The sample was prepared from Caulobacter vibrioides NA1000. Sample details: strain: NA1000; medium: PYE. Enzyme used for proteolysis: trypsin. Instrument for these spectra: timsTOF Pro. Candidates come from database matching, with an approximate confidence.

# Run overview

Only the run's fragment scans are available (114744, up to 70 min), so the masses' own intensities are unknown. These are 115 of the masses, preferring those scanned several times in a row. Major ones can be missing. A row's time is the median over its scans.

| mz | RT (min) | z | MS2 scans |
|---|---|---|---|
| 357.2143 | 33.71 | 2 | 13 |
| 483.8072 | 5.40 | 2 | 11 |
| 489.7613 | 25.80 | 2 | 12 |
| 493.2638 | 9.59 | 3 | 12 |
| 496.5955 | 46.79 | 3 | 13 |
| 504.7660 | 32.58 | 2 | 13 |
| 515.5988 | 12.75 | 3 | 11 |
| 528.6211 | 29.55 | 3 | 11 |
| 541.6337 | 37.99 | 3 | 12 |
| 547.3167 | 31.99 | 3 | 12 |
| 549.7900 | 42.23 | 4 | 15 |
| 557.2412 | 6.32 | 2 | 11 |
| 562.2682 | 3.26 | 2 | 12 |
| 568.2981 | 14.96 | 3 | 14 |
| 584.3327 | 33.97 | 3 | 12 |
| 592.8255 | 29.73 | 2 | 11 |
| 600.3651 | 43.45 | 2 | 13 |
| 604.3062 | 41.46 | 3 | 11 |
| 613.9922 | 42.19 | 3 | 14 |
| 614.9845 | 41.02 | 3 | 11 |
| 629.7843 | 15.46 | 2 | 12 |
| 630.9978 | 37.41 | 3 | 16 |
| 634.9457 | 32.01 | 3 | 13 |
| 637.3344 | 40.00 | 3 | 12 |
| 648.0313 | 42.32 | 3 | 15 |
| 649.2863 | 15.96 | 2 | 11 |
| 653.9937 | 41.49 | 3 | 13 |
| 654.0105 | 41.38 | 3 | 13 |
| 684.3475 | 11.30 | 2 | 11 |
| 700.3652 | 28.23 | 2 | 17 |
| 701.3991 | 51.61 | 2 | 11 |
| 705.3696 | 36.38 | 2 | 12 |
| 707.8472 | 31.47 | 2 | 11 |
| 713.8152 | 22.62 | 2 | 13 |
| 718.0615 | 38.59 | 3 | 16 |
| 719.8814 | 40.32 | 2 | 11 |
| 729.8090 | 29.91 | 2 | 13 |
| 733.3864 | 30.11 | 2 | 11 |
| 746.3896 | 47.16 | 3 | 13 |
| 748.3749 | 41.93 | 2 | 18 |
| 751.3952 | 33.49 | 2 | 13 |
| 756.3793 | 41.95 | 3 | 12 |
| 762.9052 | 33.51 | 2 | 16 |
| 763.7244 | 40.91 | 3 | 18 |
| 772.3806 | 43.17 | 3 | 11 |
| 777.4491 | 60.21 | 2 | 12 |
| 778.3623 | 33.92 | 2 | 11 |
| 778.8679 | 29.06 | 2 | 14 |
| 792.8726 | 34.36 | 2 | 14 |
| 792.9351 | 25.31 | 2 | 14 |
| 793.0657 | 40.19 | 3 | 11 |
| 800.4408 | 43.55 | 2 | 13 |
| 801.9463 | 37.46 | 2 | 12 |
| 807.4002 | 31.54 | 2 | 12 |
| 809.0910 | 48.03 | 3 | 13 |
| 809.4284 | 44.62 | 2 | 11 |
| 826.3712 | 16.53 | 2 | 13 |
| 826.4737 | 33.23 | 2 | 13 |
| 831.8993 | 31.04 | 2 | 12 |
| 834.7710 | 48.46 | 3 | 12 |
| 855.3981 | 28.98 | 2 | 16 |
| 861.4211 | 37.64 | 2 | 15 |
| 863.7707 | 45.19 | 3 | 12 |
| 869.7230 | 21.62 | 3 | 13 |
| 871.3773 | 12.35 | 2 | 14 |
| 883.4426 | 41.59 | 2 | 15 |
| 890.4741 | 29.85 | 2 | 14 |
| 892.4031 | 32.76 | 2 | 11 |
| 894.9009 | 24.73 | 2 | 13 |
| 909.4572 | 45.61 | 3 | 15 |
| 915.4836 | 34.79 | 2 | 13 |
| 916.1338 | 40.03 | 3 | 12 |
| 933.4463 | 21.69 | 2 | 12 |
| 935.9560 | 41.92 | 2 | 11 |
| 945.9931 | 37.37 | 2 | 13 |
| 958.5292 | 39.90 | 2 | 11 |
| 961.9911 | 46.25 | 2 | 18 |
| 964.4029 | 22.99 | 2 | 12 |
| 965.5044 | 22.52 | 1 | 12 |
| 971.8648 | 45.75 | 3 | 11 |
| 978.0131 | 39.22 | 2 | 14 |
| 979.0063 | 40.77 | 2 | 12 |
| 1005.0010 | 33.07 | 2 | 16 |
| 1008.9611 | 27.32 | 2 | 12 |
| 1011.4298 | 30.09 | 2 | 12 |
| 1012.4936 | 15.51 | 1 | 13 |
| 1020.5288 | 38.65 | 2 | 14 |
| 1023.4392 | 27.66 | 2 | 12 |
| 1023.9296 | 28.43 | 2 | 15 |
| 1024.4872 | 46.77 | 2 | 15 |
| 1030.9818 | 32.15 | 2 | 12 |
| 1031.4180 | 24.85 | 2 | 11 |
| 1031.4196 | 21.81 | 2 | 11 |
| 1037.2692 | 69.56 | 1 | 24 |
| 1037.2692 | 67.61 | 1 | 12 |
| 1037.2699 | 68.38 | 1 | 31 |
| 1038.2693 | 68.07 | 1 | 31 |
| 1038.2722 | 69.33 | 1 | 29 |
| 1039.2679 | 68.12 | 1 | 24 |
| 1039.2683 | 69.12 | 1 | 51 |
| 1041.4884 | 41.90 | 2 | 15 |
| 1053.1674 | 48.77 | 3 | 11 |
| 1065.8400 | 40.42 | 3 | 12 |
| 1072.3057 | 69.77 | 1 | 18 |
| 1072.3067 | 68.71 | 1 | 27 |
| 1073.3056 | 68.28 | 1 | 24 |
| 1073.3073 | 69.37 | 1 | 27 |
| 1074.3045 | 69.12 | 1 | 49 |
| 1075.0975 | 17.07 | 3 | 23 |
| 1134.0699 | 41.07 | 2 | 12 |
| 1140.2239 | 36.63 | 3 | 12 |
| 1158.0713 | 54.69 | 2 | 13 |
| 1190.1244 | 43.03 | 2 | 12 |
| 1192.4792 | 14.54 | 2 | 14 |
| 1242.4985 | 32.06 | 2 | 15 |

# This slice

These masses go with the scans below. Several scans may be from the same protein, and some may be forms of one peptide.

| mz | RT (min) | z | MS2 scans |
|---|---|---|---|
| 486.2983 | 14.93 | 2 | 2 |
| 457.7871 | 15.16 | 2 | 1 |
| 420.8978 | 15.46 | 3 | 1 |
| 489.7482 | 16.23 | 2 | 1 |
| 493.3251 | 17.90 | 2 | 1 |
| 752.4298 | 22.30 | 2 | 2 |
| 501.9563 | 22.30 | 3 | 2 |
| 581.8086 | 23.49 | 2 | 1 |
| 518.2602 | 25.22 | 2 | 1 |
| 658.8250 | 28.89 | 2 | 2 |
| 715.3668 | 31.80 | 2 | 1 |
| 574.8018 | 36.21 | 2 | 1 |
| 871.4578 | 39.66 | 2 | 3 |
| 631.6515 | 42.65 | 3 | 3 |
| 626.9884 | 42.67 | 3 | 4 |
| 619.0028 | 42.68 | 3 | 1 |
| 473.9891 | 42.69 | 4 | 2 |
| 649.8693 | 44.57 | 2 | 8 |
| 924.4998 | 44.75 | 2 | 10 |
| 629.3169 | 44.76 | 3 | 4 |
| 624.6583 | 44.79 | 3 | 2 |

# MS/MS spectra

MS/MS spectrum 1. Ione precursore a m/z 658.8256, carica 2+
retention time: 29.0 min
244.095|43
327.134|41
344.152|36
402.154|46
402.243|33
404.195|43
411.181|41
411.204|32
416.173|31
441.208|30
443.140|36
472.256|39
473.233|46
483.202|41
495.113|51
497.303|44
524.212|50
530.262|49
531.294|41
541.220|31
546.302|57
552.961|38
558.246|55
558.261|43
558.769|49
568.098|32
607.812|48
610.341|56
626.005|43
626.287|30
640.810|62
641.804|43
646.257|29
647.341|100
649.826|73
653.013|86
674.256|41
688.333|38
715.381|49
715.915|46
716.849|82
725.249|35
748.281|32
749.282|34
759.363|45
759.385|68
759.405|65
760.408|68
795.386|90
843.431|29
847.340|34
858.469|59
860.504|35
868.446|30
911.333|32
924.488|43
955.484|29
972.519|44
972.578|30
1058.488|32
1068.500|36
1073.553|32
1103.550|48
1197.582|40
Marked peaks: b2 244.095, b3-H2O 327.134, y4 402.243, a5 530.262, y5 531.294, b5-NH3 541.220, b5 558.246, precursor-H2O 2+ 649.826, y7 759.405, y8 858.469, y9-NH3 955.484, y9 972.519, y10 1073.553
Shortlist: {"DQTNVLDEAGVR": "99%"}

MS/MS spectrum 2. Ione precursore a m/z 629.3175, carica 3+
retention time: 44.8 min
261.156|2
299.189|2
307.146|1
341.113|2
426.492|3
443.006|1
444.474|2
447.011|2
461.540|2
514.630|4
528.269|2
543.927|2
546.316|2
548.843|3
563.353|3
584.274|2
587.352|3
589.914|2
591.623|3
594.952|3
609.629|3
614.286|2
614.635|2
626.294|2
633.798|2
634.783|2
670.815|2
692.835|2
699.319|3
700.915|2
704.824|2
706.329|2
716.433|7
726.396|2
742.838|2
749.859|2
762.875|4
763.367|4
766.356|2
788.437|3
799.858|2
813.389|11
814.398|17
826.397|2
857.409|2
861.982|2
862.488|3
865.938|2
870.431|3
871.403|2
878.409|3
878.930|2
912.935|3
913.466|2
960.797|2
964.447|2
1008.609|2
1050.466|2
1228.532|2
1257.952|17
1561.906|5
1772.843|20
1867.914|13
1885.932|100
Marked peaks: b2 261.156, y6 546.316, y16 2+ 762.875, y17 2+ 813.389, y18-NH3 2+ 878.409, y18 1772.843, precursor 1885.932
Shortlist: {"LFTGPVAIAYGPDAVSAAK with a calcium ion in place of two protons (+37.947 Da) (unlocalised)": "25%"}

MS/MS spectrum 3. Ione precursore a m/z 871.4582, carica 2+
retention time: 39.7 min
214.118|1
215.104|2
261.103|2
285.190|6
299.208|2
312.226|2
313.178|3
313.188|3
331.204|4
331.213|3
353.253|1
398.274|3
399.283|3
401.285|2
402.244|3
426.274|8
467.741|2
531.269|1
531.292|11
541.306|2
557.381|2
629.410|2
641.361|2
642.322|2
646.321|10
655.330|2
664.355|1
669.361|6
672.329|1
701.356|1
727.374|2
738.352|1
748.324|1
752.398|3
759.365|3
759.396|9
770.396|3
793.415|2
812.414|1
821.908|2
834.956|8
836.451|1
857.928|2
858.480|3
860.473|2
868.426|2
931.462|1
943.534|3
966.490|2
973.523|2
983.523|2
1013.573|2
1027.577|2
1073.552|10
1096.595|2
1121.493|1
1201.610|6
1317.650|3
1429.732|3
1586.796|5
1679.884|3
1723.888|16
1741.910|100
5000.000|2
Compared with scan 1, the neutral mass is about 425.27 Da heavier. Recurring here: that scan's y4, y5, y7, y8 and y10. Shifted by that mass: that scan's b2 to 669.361 (b7 here), b5 to 983.523 (b10 here).
Marked peaks: b3 214.118, b4 313.188, y3 331.213, a5 398.274, y4 402.244, b5 426.274, y5 531.292, b6 541.306, a7 641.361, y6 646.321, b7 669.361, b8-H2O 752.398, y7 759.396, b8 770.396, y15 2+ 793.415, y16 2+ 821.908, y8 858.480, b10-NH3 966.490, b10 983.523, y10 1073.552, b11 1096.595, y11 1201.610, y13 1429.732, precursor 1741.910
Shortlist: {"VGGVLDQTNVLDEAGVR": "99%"}

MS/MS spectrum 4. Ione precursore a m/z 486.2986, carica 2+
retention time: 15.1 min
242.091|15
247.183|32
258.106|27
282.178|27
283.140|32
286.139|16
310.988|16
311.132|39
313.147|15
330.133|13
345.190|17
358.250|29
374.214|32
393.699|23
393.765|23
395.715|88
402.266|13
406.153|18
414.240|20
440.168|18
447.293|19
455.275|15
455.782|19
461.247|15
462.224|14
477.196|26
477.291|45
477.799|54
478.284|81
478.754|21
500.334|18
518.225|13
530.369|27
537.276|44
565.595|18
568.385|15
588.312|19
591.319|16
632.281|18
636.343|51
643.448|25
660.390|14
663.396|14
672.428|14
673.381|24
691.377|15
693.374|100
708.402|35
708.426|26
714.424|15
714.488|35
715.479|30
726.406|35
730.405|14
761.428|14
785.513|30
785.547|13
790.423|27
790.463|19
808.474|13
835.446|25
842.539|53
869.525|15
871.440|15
Marked peaks: b3 258.106, b4-H2O 311.132, precursor-H2O 2+ 477.291, y4 530.369, y5 643.448, b7-H2O 708.402, y6 714.488, b7 726.406, y7 785.513, y8 842.539
Shortlist: {"EGAAIK[Carbamidomethyl]VVK": "60%"}

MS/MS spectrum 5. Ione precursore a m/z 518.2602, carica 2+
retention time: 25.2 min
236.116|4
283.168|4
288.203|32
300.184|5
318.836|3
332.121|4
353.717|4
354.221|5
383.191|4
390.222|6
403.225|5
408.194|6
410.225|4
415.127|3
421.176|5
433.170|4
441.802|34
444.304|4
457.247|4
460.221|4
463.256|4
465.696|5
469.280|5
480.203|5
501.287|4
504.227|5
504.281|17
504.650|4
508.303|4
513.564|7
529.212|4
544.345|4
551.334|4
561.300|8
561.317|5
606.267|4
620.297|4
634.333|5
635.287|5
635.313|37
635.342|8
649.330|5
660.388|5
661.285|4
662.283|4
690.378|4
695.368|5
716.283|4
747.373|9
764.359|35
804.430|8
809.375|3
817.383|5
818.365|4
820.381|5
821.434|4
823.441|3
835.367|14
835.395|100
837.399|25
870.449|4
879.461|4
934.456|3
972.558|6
Marked peaks: y2 288.203, b4-H2O 383.191, y3 403.225, y4 504.281, y5 635.313, y6 764.359, y7-H2O 817.383, y7-NH3 818.365, y7 835.395, y8 934.456
Shortlist: {"TVAEMTDLR": "99%"}

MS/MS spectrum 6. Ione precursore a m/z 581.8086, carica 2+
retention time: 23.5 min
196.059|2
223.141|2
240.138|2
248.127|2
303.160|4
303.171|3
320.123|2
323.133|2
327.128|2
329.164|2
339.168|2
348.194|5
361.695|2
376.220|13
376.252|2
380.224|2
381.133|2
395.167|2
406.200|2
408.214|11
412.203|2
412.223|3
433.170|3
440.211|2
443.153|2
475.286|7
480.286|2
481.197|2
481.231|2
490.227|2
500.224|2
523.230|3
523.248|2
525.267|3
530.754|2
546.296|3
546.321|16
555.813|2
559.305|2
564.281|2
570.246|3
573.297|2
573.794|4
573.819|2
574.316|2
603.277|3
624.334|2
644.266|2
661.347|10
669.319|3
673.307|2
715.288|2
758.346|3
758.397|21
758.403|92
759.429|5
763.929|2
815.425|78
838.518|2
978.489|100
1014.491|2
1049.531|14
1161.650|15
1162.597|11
Marked peaks: b3 348.194, y4 376.220, y9 2+ 408.214, int(YGPD) 433.170, y5 475.286, y10-NH3 2+ 481.231, y11 2+ 525.267, y6 546.321, precursor-NH3 2+ 573.297, y7 661.347, y8 758.403, y9 815.425, y10 978.489, y11 1049.531
Shortlist: {"IAYGPDAVSAAK": "99%"}

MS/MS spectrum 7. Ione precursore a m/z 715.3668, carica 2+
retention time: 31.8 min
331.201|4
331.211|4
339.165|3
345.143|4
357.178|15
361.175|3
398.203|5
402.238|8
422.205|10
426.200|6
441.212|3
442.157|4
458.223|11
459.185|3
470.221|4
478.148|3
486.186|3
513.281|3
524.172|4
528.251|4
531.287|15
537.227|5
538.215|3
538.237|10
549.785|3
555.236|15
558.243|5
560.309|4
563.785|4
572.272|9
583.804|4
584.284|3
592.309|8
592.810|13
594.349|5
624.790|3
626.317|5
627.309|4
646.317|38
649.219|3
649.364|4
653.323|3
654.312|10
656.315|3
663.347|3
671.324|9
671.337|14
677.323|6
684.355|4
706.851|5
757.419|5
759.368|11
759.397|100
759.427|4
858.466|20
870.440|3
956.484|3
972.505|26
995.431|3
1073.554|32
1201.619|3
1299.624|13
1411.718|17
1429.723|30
Relative to scan 1, the neutral mass is about 113.08 Da heavier. Recurring here: that scan's y4, y5, y7, y8, y9 and y10. Moved by the same mass: that scan's b2 to 357.178 (b3 here), b5 to 671.337 (b6 here).
Marked peaks: y3 331.211, b3-H2O 339.165, int(DQT) 345.143, b3 357.178, y4 402.238, b4 458.223, int(DQTN) 459.185, y5-H2O 513.281, y5 531.287, b5-NH3 555.236, b5 572.272, y11-H2O 2+ 592.309, y11-NH3 2+ 592.810, y6 646.317, b6-H2O 653.323, b6-NH3 654.312, b6 671.337, precursor-NH3 2+ 706.851, y7 759.397, y8 858.466, y9 972.505, y10 1073.554, y11 1201.619, y12-NH3 1299.624, precursor 1429.723
Shortlist: {"LDQTNVLDEAGVR": "99%"}

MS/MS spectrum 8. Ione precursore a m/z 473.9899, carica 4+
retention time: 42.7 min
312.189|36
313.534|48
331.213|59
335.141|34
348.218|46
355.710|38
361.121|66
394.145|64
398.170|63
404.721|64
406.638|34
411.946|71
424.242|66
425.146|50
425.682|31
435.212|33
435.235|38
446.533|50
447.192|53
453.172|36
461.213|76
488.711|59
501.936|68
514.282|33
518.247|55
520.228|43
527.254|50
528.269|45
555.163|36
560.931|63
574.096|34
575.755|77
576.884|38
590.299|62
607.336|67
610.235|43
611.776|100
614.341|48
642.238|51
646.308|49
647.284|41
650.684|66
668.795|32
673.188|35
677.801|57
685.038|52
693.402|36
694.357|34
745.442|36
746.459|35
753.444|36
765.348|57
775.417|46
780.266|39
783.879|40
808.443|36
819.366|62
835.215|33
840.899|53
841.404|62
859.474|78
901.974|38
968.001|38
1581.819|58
Marked peaks: no ion series assigned
Shortlist: unknown

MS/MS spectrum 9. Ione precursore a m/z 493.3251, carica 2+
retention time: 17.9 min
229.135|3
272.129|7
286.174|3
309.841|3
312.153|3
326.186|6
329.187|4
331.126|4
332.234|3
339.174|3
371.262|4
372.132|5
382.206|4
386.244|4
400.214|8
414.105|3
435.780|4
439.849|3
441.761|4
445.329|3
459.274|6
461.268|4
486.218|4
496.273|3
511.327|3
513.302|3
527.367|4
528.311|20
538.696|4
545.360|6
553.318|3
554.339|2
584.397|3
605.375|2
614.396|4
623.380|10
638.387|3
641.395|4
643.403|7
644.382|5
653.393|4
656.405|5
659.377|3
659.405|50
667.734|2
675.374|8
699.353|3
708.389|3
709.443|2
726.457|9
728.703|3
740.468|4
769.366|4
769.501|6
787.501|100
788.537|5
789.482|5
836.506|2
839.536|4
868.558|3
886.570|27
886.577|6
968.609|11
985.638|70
Marked peaks: int(TLA) 286.174, y5 545.360, b6-NH3 638.387, y6-H2O 641.395, y6 659.405, b7 726.457, y7-H2O 769.501, y7 787.501, b8 839.536, y8-H2O 868.558, y8 886.570, precursor 985.638
Shortlist: {"VVKNTLALK": "99%"}

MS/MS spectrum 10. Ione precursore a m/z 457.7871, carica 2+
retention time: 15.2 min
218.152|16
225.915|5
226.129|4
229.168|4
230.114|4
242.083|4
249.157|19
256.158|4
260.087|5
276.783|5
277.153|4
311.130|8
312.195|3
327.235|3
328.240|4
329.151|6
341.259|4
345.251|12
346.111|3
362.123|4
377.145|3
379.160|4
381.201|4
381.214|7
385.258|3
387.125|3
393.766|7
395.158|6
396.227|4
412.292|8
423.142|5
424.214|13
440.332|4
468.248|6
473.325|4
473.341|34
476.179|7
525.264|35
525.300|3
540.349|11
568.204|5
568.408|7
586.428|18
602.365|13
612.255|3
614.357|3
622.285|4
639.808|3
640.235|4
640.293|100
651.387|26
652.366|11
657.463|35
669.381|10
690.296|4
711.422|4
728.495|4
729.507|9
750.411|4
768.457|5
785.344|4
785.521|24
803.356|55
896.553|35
Marked peaks: a3 230.114, b6-NH3 2+ 277.153, b4-H2O 311.130, y3-H2O 327.235, b4 329.151, y3 345.251, int(AIKV) 412.292, b5-H2O 424.214, y4 473.341, y5 586.428, b7-H2O 651.387, b7-NH3 652.366, y6 657.463, b7 669.381, y7 728.495, b8 768.457, y8 785.521
Shortlist: {"EGAAIKVVK": "99%"}
Likely also present: LYDGSYAK, 2+, precursor 458.72. Ions: y3 381.214, y5 525.264, y6 640.293, y7 803.356

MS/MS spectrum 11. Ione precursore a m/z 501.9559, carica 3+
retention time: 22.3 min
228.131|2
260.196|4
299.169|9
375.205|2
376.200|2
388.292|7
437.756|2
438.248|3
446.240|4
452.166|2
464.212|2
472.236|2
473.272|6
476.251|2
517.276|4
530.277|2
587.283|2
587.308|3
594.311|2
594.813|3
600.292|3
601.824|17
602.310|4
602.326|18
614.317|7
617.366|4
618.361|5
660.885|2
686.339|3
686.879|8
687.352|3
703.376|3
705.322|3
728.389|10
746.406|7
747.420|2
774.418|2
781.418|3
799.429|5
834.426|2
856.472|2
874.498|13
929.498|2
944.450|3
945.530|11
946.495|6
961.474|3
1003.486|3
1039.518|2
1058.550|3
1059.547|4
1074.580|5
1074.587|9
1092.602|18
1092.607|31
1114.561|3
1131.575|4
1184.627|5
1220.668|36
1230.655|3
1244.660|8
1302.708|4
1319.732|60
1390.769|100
Marked peaks: y2 260.196, int(AVQ) 299.169, int(VQF) 375.205, y3 388.292, y7 2+ 437.756, int(AVQF) 446.240, y8 2+ 473.272, int(FAKE) 476.251, y10-H2O 2+ 601.824, y10-NH3 2+ 602.326, b11-NH3 2+ 614.317, y5 617.366, y12-H2O 2+ 686.879, y6-H2O 728.389, y6 746.406, y7 874.498, y8 945.530, y9-H2O 1074.587, y9 1092.607, y10 1220.668, b11 1244.660, y11-NH3 1302.708, y11 1319.732, y12 1390.769
Shortlist: {"IAVQFAKENDKLK": "99%"}

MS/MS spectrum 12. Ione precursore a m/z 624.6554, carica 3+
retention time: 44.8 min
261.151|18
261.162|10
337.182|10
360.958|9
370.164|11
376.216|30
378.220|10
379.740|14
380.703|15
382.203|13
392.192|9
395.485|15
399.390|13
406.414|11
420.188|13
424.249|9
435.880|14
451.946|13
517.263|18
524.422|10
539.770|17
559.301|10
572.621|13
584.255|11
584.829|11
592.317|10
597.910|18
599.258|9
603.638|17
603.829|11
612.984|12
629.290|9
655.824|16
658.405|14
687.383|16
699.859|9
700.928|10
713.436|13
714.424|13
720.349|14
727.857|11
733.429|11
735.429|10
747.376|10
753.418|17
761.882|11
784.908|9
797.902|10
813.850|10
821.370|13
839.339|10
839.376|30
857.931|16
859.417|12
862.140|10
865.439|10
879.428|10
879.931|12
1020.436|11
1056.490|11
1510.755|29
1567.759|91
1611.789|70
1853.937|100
Marked peaks: b2 261.162, y4 376.216, y9 2+ 420.188, y16-NH3 2+ 747.376, y17-NH3 2+ 797.902, y9-H2O 821.370, y9 839.376, y18 2+ 879.931, y16 1510.755, y17 1611.789
Shortlist: {"LFTGPVAIAYGPDAVSAAK, carrying an aluminium ion in place of three protons (+23.958 Da) at an undetermined site": "35%"}

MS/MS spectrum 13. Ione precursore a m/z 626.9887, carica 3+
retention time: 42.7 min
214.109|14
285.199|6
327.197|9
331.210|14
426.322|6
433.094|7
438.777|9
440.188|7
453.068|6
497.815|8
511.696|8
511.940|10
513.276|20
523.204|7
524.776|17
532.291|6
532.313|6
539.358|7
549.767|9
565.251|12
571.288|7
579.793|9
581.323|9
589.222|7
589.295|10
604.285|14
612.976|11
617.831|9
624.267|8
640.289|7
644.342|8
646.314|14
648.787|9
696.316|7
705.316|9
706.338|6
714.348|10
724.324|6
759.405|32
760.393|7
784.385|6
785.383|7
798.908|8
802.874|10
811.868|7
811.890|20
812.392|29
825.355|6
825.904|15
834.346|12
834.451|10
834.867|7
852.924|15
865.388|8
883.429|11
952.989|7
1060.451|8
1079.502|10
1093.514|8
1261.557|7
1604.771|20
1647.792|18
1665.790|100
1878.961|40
Marked peaks: b4 327.197, y3 331.210, y5-H2O 513.276, b6 539.358, y17 3+ 589.295, y6 646.314, y7 759.405, y17 2+ 883.429, precursor 1878.961
Shortlist: {"IVGGVLDQTNVLDEAGVR and an aluminium ion in place of three protons (+23.958 Da), position not fixed by the fragments": "40%"}

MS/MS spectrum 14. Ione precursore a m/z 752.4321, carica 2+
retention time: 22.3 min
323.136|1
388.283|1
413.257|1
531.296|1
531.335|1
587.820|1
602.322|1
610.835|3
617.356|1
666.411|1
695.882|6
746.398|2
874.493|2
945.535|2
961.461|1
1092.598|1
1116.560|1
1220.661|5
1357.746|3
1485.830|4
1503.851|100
Same neutral mass as scan 11, in a different charge state and at about the same time. The peaks in common include that scan's y3, y5, y6, y7, y8, y9 and y10.
Marked peaks: y3 388.283, y10-NH3 2+ 602.322, y10 2+ 610.835, y5 617.356, y12 2+ 695.882, y6 746.398, y7 874.493, y8 945.535, y9 1092.598, b10 1116.560, y10 1220.661, b12 1357.746, precursor 1503.851
Shortlist: {"IAVQFAKENDKLK": "99%"}

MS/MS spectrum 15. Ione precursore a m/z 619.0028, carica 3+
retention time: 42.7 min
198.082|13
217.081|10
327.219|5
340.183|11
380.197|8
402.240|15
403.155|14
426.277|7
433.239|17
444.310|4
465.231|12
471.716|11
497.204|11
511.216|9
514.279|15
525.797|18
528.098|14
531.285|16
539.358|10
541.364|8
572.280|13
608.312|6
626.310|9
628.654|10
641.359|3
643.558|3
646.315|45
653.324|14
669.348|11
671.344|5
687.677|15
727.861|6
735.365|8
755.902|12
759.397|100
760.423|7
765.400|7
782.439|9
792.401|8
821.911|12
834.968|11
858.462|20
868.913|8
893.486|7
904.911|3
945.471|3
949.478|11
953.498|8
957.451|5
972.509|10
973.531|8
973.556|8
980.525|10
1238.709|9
Compared with scan 3, this peptide measures about 113.08 Da heavier. Shared peaks include scan 3's y4, y5, y6, y7, y8 and y16 2+. Shifted by that mass: that scan's b4 to 426.277 (b5 here), b5 to 539.358 (b6 here), b7 to 782.439 (b8 here).
Marked peaks: y7 2+ 380.197, y4 402.240, b5 426.277, y5 531.285, b6 539.358, y6 646.315, y14-H2O 2+ 755.902, y7 759.397, b8-NH3 765.400, b8 782.439, y16 2+ 821.911, y8 858.462, y9 972.509
Shortlist: {"IVGGVLDQTNVLDEAGVR": "99%"}

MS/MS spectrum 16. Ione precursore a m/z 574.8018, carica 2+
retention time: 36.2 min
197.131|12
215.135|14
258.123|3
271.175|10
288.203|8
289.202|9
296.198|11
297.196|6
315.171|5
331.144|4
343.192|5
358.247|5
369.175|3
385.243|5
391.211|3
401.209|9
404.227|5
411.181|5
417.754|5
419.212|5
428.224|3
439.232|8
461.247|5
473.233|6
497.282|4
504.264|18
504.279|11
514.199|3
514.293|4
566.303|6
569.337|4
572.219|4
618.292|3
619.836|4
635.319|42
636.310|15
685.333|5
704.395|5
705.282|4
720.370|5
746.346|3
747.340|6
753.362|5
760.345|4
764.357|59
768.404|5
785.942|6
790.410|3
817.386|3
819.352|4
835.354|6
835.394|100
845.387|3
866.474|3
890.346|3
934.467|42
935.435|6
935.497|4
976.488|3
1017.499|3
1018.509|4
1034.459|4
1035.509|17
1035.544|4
Compared with scan 5, this peptide measures about 113.08 Da heavier. Recurring here: scan 5's y2, y4, y5, y6, y7 and y8.
Marked peaks: b2-H2O 197.131, b2 215.135, y2-NH3 271.175, y2 288.203, b3-H2O 296.198, b4 385.243, y4 504.279, b5 514.293, y5-NH3 618.292, y5 635.319, y6-H2O 746.346, y6-NH3 747.340, y6 764.357, y7-H2O 817.386, y7 835.394, y8 934.467, y9-H2O 1017.499, y9 1035.509
Shortlist: {"LTVAEMTDLR": "99%"}

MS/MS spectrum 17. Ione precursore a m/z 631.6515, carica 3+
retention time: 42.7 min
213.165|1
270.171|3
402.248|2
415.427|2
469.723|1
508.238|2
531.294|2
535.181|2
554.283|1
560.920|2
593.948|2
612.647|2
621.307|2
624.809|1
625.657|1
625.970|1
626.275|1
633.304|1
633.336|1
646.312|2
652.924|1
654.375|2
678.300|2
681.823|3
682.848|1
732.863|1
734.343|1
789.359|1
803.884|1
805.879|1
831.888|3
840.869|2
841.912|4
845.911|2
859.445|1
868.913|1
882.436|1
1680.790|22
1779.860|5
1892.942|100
Marked peaks: y4 402.248, y5 531.294, y6 646.312, y13 2+ 734.343, y16-H2O 2+ 831.888, y16 1680.790, y17 1779.860, precursor 1892.942
Shortlist: {"IVGGVLDQTNVLDEAGVR, carrying a calcium ion in place of two protons (+37.947 Da) at an undetermined site": "40%"}

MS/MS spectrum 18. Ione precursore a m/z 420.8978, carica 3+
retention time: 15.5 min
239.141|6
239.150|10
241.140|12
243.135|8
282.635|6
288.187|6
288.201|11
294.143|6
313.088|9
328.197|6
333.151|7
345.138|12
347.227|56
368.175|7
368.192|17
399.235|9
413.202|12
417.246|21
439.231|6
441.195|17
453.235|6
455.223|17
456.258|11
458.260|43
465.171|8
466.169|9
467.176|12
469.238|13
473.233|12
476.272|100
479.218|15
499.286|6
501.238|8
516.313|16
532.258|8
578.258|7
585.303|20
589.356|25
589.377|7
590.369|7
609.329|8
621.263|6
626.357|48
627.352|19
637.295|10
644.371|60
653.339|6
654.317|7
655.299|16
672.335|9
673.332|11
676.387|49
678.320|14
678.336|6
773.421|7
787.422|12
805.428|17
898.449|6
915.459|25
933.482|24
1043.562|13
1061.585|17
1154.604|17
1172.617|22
Marked peaks: int(IE) 243.135, b3 328.197, int(QES) 345.138, y3 347.227, b4-NH3 439.231, b4 456.258, y4-H2O 458.260, int(KQES) 473.233, y4 476.272, b5 585.303, y5 589.356, b6-H2O 654.317, b6-NH3 655.299, b6 672.335, y6 676.387, y7-H2O 787.422, y7 805.428, y8 933.482, y9-H2O 1043.562, y9 1061.585, y10-NH3 1172.617
Shortlist: {"AQKQESIESLK": "99%"}

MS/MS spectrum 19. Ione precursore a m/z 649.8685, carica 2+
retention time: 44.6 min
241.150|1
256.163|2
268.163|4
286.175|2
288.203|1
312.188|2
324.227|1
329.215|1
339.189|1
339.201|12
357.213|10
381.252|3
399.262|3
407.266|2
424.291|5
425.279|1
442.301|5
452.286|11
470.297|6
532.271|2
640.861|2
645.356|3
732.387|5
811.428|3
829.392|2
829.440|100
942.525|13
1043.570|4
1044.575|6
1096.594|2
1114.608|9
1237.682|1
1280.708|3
Marked peaks: b3 256.163, int(LAT-H2O) 268.163, int(LAT) 286.175, y2 288.203, a4 329.215, b4-H2O 339.201, b4 357.213, int(LATL) 399.262, a5 442.301, b5-H2O 452.286, b5 470.297, y4 532.271, precursor-H2O 2+ 640.861, y5 645.356, y6 732.387, y7-H2O 811.428, y7 829.440, y8 942.525, y9 1043.570, y10-H2O 1096.594, y10 1114.608
Shortlist: {"ALATLPSLDELR": "99%"}

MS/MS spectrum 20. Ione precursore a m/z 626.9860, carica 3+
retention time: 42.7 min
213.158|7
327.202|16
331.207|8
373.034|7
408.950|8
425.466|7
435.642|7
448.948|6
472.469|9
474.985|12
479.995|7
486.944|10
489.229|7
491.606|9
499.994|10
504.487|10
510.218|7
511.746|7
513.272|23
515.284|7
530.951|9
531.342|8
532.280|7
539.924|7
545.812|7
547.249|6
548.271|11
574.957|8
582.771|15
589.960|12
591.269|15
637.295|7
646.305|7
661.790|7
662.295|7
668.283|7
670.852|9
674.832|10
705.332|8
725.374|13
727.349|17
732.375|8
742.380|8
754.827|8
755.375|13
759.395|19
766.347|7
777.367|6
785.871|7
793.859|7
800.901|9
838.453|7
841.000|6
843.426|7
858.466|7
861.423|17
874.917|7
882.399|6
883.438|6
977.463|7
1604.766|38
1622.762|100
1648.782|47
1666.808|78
Marked peaks: b2 213.158, b4 327.202, y3 331.207, y5-H2O 513.272, y6 646.305, y12-H2O 2+ 661.790, y12-NH3 2+ 662.295, y13 2+ 727.349, y7-NH3 742.380, y7 759.395, y8 858.466, y17-NH3 2+ 874.917, y17 2+ 883.438, y16-H2O 1648.782, y16 1666.808
Shortlist: {"IVGGVLDQTNVLDEAGVR with an aluminium ion in place of three protons (+23.958 Da); the site is not settled": "40%"}

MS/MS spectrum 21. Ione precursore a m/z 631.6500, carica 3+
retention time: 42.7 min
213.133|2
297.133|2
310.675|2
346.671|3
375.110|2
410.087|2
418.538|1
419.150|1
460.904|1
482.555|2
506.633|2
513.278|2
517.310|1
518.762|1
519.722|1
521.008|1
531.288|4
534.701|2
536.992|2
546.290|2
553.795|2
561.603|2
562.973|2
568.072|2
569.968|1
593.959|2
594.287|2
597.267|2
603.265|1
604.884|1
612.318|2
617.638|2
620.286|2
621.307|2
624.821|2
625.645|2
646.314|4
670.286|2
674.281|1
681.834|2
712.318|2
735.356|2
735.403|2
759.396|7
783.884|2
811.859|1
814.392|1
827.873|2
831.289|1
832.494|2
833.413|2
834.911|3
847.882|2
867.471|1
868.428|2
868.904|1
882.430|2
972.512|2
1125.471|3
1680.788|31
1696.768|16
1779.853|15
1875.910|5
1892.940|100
Marked peaks: y5-H2O 513.278, y5 531.288, y17 3+ 593.959, precursor-H2O 3+ 625.645, y6 646.314, y7 759.396, y14 2+ 783.884, y9 972.512, y16 1680.788, y17 1779.853, precursor 1892.940
Shortlist: {"IVGGVLDQTNVLDEAGVR with a calcium ion in place of two protons (+37.947 Da) (unlocalised)": "40%"}

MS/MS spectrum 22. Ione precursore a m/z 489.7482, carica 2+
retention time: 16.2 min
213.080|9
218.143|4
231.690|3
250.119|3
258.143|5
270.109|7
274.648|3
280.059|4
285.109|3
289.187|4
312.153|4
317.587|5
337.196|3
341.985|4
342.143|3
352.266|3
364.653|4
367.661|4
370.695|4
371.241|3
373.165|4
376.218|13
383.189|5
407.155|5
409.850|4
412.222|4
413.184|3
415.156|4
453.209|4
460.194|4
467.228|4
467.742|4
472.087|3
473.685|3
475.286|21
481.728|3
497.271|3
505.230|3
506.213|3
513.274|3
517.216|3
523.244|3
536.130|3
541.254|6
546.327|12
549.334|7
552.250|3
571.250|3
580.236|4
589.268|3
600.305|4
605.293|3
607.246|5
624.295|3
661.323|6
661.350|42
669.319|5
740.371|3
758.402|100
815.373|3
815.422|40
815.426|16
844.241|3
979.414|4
Compared with scan 6, this peptide measures about 184.12 Da lighter. The peaks in common include that scan's y4, y5, y6, y7, y8 and y9.
Marked peaks: int(AVS) 258.143, int(GPD) 270.109, y3 289.187, y4 376.218, int(PDAV) 383.189, b4-H2O 415.156, y5 475.286, y6 546.327, y7 661.350, y8 758.402, y9 815.426
Shortlist: {"YGPDAVSAAK": "99%"}

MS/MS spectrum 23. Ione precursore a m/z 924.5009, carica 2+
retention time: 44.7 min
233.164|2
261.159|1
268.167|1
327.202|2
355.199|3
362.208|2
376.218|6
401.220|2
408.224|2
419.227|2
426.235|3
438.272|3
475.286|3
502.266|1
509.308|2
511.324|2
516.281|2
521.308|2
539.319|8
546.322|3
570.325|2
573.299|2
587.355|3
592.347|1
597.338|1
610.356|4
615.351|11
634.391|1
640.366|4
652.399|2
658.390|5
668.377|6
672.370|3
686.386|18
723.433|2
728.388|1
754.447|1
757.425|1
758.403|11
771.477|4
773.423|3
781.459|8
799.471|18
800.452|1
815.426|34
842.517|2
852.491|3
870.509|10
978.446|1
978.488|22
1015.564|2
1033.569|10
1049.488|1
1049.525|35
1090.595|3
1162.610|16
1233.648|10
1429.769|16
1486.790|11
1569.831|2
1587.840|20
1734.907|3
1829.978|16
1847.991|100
Against scan 6, the neutral mass is about 685.38 Da heavier. Shared peaks include that scan's y4, y5, y6, y8, y9, y10 and y11. Moved by the same mass: scan 6's b3 to 1033.569 (b10 here).
Marked peaks: a2 233.164, b2 261.159, int(PVA) 268.167, int(TGPV) 355.199, b3 362.208, y4 376.218, b4-H2O 401.220, b4 419.227, y5 475.286, b5 516.281, y6 546.322, y12-NH3 2+ 573.299, a6 587.355, b6-H2O 597.338, b6 615.351, a7 658.390, b7-H2O 668.377, b7 686.386, y8 758.403, a8 771.477, b8-H2O 781.459, b8 799.471, y9 815.426, a9 842.517, b9-H2O 852.491, b9 870.509, y10 978.488, b10-H2O 1015.564, b10 1033.569, y11 1049.525, b11 1090.595, y12 1162.610, y13 1233.648, y15 1429.769, y16 1486.790, y17-H2O 1569.831, y17 1587.840, y18 1734.907, precursor 1847.991
Shortlist: {"LFTGPVAIAYGPDAVSAAK": "99%"}

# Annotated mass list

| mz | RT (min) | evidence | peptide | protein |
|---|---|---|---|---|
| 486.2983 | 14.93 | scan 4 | EGAAIK[Carbamidomethyl]VVK (uncertain) | rplJ, if the peptide is right |
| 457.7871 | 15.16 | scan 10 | EGAAIKVVK | rplJ |
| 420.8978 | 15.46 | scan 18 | AQKQESIESLK | rplJ |
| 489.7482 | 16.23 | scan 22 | YGPDAVSAAK | rplJ |
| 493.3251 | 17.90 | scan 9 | VVKNTLALK | rplJ |
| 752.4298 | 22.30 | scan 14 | IAVQFAKENDKLK | rplJ |
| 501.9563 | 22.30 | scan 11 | IAVQFAKENDKLK | rplJ |
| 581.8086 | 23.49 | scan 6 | IAYGPDAVSAAK | rplJ |
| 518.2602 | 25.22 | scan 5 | TVAEMTDLR | rplJ |
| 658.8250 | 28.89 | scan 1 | DQTNVLDEAGVR | rplJ |
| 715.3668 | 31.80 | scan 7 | LDQTNVLDEAGVR | rplJ |
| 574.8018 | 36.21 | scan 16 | LTVAEMTDLR | rplJ |
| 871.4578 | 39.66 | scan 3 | VGGVLDQTNVLDEAGVR | rplJ |
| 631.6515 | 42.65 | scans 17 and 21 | IVGGVLDQTNVLDEAGVR and a calcium ion in place of two protons (+37.947 Da), position not fixed by the fragments (only a guess) | rplJ, if the peptide is right |
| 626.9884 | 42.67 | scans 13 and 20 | IVGGVLDQTNVLDEAGVR + an aluminium ion in place of three protons (+23.958 Da) (site open) (only a guess) | rplJ, if the peptide is right |
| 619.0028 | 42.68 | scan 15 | IVGGVLDQTNVLDEAGVR | rplJ |
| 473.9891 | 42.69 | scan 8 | not assigned | - |
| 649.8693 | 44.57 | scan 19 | ALATLPSLDELR | rplJ |
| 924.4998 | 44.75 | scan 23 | LFTGPVAIAYGPDAVSAAK | rplJ |
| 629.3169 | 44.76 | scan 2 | LFTGPVAIAYGPDAVSAAK with a calcium ion in place of two protons (+37.947 Da); the site is not settled (only a guess) | rplJ, if the peptide is right |
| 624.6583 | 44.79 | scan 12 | LFTGPVAIAYGPDAVSAAK with an aluminium ion in place of three protons (+23.958 Da) (unlocalised) (only a guess) | rplJ, if the peptide is right |

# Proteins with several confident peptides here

- Scans 1, 3, 5, 6, 7, 9, 10, 11, 14, 15, 16, 18, 19, 22 and 23: 14 peptides of Large ribosomal subunit protein uL10 (rplJ, B8GZW1). These scans cover residues 4-14, 31-40, 46-60 and 73-134 of its 172 residues. Scans 2, 4, 12, 13, 17, 20 and 21 may belong here too.